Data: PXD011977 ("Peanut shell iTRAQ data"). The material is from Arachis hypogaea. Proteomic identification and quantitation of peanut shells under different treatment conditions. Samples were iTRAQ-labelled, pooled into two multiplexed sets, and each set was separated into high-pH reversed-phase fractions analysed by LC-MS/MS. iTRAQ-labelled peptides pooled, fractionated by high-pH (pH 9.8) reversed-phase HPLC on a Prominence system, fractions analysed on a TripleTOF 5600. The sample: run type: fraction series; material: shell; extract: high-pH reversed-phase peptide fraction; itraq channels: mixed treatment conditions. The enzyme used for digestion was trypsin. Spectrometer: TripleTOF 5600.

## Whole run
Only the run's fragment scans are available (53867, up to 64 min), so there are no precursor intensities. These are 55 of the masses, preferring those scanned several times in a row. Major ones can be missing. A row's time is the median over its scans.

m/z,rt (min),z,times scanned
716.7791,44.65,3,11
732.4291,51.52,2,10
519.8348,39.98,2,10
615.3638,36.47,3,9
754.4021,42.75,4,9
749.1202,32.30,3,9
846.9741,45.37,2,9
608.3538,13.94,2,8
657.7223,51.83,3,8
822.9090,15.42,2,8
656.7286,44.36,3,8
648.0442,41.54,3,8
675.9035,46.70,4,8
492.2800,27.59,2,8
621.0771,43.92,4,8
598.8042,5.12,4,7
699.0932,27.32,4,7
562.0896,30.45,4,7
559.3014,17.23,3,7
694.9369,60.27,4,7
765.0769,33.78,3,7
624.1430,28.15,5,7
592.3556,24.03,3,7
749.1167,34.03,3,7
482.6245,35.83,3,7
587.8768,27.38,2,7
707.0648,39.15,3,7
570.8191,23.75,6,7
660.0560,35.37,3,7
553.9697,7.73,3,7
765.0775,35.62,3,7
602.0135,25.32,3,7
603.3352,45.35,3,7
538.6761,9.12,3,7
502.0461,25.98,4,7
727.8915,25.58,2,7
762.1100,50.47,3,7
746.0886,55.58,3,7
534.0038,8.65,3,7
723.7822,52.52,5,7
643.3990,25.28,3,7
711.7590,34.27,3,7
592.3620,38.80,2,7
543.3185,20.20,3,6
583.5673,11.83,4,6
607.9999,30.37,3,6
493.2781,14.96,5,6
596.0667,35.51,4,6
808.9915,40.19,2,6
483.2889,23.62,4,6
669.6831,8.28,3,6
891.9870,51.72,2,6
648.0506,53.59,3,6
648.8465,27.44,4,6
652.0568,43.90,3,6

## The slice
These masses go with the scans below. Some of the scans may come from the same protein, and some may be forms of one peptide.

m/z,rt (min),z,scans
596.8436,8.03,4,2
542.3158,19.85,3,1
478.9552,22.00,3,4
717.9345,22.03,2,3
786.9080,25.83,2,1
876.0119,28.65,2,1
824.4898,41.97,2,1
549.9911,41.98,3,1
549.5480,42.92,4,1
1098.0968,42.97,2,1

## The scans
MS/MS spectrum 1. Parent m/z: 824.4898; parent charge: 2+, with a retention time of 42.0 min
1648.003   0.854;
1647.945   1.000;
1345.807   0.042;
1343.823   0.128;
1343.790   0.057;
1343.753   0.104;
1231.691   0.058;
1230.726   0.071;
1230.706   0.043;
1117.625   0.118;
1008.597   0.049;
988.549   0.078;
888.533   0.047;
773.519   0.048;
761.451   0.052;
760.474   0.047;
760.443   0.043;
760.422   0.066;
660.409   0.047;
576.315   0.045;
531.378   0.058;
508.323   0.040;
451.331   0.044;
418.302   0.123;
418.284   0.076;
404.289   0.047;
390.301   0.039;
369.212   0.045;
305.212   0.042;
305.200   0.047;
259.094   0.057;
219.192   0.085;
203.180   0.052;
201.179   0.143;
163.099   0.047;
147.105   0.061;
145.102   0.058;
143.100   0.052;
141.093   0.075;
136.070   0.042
Matched peaks: 576.315 [y5]; 760.422 [y7 +LA]; 988.549 [y9 +LD]; 418.302 [b1 +(+304.21)-L]; 531.378 [b2 +L]; 773.519 [b4 +EL]; 888.533 [b5 +D]; 390.301 [a1]
Interpretation: (+304.21)-LLELDLAQSVSR
Confidence: 90%
Source protein: F-box/LRR-repeat protein (Ahy_B09g099655, A0A444XVD2)

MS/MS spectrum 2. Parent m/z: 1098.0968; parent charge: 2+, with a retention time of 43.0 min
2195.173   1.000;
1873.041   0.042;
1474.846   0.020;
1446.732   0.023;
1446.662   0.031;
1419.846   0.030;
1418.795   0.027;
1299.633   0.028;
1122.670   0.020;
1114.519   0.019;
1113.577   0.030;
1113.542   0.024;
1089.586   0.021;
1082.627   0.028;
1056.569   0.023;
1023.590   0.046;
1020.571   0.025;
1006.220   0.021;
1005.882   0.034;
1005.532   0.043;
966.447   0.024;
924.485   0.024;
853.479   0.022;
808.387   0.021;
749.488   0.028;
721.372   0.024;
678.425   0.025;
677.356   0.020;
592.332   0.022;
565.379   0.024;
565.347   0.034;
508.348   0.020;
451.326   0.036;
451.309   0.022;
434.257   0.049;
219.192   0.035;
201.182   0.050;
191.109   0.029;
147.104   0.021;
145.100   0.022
Matched peaks: 451.326 [y1 +K(+304.21)]; 508.348 [y2 +G]; 749.488 [y5 +ALG]; 1082.627 [y7 +WF]; 434.257 [b1 +(+304.21)-E]; 592.332 [b3 +GT]; 721.372 [b4 +E]; 808.387 [b5 +S]; 1113.542 [b8 +SAF]; 1299.633 [b9 +W]; 1446.662 [b10 +F]; 1089.586 [parent-NH3 2+]; 2195.173 [parent]
Interpretation: (+304.21)-EGTESSAFWFALGGK(+304.21)
Confidence: 99%
Source protein: HP domain-containing protein (Ahy_A06g026783, A0A445CLM5)

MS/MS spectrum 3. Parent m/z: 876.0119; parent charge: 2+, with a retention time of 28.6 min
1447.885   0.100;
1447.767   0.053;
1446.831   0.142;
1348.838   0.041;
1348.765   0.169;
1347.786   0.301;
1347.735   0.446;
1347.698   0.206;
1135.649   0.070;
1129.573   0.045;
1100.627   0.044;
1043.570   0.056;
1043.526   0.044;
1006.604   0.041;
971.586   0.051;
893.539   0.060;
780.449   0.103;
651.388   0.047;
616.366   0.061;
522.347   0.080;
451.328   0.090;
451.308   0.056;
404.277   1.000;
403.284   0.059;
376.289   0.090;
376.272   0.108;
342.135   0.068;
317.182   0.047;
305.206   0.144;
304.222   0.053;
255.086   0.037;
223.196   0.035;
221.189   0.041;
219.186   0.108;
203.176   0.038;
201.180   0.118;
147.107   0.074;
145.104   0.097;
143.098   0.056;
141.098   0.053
Matched peaks: 522.347 [y2 +AK(+304.21)]; 651.388 [y3 +E]; 780.449 [y4 +E]; 893.539 [y5 +L]; 1006.604 [y6 +L]; 1135.649 [y7 +E]; 1347.735 [y9 +PD]; 404.277 [b1 +(+304.21)-V]; 616.366 [b3 +PD]; 971.586 [b6 +ELL]; 1100.627 [b7 +E]; 376.289 [a1]
Interpretation: (+304.21)-VPDELLEEAK(+304.21)
Confidence: 99%
Source protein: Proteasome subunit alpha type (Ahy_A10g047187, A0A445B1X8)

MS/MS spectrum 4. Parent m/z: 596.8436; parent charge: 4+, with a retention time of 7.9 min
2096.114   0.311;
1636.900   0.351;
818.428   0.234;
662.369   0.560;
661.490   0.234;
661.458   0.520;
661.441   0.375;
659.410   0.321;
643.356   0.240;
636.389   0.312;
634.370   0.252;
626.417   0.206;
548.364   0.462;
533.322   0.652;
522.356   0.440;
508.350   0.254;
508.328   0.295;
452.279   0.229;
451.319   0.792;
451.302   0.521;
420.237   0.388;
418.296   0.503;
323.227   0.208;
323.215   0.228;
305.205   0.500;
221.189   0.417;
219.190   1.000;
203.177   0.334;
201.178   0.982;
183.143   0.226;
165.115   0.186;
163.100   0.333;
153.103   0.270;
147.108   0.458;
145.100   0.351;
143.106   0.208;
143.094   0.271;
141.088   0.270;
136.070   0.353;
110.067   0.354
Matched peaks: 451.319 [y1 +K(+304.21)]; 661.458 [y3 +PL]; 626.417 [y6 2+ +SAK(+304.21)]; 418.296 [b1 +(+304.21)-I]; 533.322 [b2 +D]; 662.369 [b3 +E]; 634.370 [a3]
Interpretation: (+304.21)-IDENDQNSAK(+304.21)PLK(+304.21)
Confidence: 99%
Source protein: spermidine synthase (Ahy_B05g078290, A0A444Z6Q9)

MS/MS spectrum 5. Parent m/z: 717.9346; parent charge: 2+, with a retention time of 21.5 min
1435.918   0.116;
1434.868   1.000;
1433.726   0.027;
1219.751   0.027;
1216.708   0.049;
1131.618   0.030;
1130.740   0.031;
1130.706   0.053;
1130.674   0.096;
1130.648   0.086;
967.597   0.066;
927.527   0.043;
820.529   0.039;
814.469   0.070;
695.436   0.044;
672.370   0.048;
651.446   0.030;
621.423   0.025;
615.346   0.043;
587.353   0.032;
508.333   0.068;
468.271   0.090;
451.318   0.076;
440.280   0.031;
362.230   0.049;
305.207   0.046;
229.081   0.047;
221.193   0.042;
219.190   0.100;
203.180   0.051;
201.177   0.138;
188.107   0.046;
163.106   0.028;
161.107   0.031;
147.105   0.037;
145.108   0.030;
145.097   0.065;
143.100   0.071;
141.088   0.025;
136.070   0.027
Matched peaks: 451.318 [y1 +K(+304.21)]; 508.333 [y2 +G]; 621.423 [y3 +I]; 820.529 [y6 +GAA]; 967.597 [y7 +F]; 468.271 [b1 +(+304.21)-Y]; 615.346 [b2 +F]; 672.370 [b3 +G]; 927.527 [b6 +AAI]; 440.280 [a1]; 587.353 [a2]; 1434.868 [parent]
Interpretation: (+304.21)-YFGAAIGK(+304.21)
Confidence: 99%
Source protein: Proteasome subunit alpha type (Ahy_A10g047187, A0A445B1X8)

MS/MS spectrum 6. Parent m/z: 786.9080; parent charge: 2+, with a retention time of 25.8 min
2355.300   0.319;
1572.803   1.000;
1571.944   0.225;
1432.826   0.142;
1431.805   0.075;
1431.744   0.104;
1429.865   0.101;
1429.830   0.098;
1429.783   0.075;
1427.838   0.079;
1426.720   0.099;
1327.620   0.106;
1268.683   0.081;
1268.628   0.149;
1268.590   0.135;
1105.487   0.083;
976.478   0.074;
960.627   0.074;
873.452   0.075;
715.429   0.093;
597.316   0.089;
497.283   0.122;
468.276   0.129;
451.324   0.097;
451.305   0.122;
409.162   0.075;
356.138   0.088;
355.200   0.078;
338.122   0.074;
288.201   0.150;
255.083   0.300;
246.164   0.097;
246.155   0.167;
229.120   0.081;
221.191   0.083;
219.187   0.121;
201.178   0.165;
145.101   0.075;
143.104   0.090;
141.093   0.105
Matched peaks: 246.155 [y2 +AR]; 976.478 [y8]; 468.276 [b1 +(+304.21)-Y]; 597.316 [b2 +E]; 1327.620 [b8]
Interpretation: (+304.21)-YEFELPEDAR
Confidence: 90%
Source protein: Clustered mitochondria protein homolog (Ahy_A08g040321, A0A445BZL8)

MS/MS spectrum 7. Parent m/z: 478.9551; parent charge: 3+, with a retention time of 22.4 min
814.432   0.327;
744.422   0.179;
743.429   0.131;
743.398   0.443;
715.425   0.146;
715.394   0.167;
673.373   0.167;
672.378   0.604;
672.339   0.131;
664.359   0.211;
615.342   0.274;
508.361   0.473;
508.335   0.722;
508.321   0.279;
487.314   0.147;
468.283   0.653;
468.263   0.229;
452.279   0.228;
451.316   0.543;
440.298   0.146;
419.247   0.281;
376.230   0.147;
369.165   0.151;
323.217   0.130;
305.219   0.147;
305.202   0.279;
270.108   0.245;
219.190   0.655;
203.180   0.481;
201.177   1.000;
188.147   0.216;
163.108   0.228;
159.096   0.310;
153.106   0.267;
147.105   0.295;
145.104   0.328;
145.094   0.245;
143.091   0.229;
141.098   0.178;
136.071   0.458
The same neutral mass as scan 5, in a different charge state. Recurring here: scan 5's b1, b2, b3, y1 and y2.
Matched peaks: 451.316 [y1 +K(+304.21)]; 508.335 [y2 +G]; 468.283 [b1 +(+304.21)-Y]; 615.342 [b2 +F]; 672.378 [b3 +G]; 743.398 [b4 +A]; 814.432 [b5 +A]
Interpretation: (+304.21)-YFGAAIGK(+304.21)
Confidence: 99%
Source protein: Proteasome subunit alpha type (Ahy_A10g047187, A0A445B1X8)

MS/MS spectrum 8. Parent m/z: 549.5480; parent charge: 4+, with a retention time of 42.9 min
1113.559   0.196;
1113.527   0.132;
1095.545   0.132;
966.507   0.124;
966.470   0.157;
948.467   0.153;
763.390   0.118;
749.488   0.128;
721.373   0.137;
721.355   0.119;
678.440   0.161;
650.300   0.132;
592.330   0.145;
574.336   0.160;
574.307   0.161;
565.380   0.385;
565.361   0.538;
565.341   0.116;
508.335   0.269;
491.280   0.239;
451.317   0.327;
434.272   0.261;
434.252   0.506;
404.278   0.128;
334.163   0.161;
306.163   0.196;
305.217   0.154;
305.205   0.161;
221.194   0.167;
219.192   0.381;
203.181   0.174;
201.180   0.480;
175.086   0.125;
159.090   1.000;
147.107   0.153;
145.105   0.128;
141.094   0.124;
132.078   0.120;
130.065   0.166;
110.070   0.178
Same neutral mass as scan 2, in a different charge state and at about the same time. Shared peaks include that scan's b1, b3, b4, b8, y1, y2 and y5.
Matched peaks: 451.317 [y1 +K(+304.21)]; 508.335 [y2 +G]; 565.361 [y3 +G]; 678.440 [y4 +L]; 749.488 [y5 +A]; 434.252 [b1 +(+304.21)-E]; 491.280 [b2 +G]; 592.330 [b3 +T]; 721.373 [b4 +E]; 966.470 [b7 +SSA]; 1113.527 [b8 +F]; 574.307 [b3-H2O]; 948.467 [b7-H2O]; 1095.545 [b8-H2O]; 159.090 [W immonium]
Interpretation: (+304.21)-EGTESSAFWFALGGK(+304.21)
Confidence: 99%
Source protein: HP domain-containing protein (Ahy_A06g026783, A0A445CLM5)

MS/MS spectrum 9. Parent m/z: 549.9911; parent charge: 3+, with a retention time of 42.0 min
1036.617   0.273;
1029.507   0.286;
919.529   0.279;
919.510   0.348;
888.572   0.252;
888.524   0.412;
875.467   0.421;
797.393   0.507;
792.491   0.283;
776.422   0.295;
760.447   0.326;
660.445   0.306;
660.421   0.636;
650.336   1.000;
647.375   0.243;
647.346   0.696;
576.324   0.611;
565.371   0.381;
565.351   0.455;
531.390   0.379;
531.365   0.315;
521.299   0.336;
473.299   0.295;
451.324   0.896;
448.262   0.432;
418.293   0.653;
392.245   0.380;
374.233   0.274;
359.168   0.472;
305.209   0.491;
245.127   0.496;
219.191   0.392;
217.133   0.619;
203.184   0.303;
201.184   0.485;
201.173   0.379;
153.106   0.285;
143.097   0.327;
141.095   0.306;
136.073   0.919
Same neutral mass as scan 1, in a different charge state and at about the same time. The peaks in common include that scan's b1, b2 and b5.
Matched peaks: 647.346 [y6]; 875.467 [y8 +DL]; 418.293 [b1 +(+304.21)-L]; 531.390 [b2 +L]; 660.421 [b3 +E]; 888.524 [b5 +LD]; 245.127 [y2-NH3]; 305.209 [tag ion]
Interpretation: (+304.21)-LLELDLAQSVSR
Confidence: 99%
Source protein: F-box/LRR-repeat protein (Ahy_B09g099655, A0A444XVD2)

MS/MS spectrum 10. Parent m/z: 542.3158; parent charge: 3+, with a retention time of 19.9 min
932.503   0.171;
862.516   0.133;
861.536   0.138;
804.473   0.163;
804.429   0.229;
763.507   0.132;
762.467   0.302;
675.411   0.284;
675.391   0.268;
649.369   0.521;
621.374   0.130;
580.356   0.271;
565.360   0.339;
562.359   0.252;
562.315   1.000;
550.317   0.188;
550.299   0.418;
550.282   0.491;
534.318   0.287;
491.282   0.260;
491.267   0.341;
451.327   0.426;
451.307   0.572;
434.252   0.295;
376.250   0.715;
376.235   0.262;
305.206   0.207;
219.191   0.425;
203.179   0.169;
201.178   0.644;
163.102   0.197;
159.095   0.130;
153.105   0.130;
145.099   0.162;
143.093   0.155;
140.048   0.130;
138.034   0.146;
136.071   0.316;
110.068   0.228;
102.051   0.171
Matched peaks: 451.307 [y1 +K(+304.21)]; 580.356 [y2 +E]; 434.252 [b1 +(+304.21)-E]; 491.282 [b2 +G]; 562.315 [b3 +A]; 675.391 [b4 +L]; 804.429 [b5 +E]; 932.503 [b6 +Q]; 562.359 [y2-H2O]; 804.473 [y4-NH3]; 534.318 [a3]
Interpretation: (+304.21)-EGALEQLEK(+304.21)
Confidence: 99%
Source protein: ATP synthase subunit alpha (Ahy_B03g065132, A0A445A0S5)

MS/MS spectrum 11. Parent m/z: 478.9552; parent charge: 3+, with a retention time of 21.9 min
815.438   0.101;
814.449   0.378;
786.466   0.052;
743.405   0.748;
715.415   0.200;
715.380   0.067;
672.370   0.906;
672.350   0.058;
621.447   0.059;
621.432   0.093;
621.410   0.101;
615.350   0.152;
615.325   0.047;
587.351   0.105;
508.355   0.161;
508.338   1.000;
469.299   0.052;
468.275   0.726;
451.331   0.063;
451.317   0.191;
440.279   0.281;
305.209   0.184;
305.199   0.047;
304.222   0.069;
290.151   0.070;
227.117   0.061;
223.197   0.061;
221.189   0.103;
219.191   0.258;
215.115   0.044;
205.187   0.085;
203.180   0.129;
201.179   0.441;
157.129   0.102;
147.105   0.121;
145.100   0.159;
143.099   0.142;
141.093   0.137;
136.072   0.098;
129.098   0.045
Same precursor as scan 7. The peaks in common include scan 7's b1, b2, b3, b4, b5, y1 and y2.
Matched peaks: 451.317 [y1 +K(+304.21)]; 508.338 [y2 +G]; 621.432 [y3 +I]; 468.275 [b1 +(+304.21)-Y]; 615.350 [b2 +F]; 672.370 [b3 +G]; 743.405 [b4 +A]; 814.449 [b5 +A]; 440.279 [a1]; 587.351 [a2]; 715.415 [a4]
Interpretation: (+304.21)-YFGAAIGK(+304.21)
Confidence: 99%
Source protein: Proteasome subunit alpha type (Ahy_A10g047187, A0A445B1X8)

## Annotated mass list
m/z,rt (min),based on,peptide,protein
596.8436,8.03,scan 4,(+304.21)-IDENDQNSAK(+304.21)PLK(+304.21),spermidine synthase (A0A444Z6Q9)
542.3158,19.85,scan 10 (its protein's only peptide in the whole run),(+304.21)-EGALEQLEK(+304.21),ATP synthase subunit alpha (A0A445A0S5) (rests on one peptide)
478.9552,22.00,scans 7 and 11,(+304.21)-YFGAAIGK(+304.21),Proteasome subunit alpha type (A0A445B1X8)
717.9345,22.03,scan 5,(+304.21)-YFGAAIGK(+304.21),Proteasome subunit alpha type (A0A445B1X8)
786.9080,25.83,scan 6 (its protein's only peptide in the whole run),(+304.21)-YEFELPEDAR,Clustered mitochondria protein homolog (A0A445BZL8) (rests on one peptide)
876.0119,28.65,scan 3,(+304.21)-VPDELLEEAK(+304.21),Proteasome subunit alpha type (A0A445B1X8)
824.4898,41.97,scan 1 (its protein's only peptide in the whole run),(+304.21)-LLELDLAQSVSR,F-box/LRR-repeat protein (A0A444XVD2) (rests on one peptide)
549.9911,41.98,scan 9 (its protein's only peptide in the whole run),(+304.21)-LLELDLAQSVSR,F-box/LRR-repeat protein (A0A444XVD2) (rests on one peptide)
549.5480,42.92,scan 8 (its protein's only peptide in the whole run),(+304.21)-EGTESSAFWFALGGK(+304.21),HP domain-containing protein (A0A445CLM5) (rests on one peptide)
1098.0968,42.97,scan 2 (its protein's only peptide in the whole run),(+304.21)-EGTESSAFWFALGGK(+304.21),HP domain-containing protein (A0A445CLM5) (rests on one peptide)

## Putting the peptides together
- Scans 3, 5, 7 and 11: 2 peptides of Proteasome subunit alpha type (Ahy_A10g047187, A0A445B1X8). These scans cover residues 160-167 and 265-274 of its 287 residues.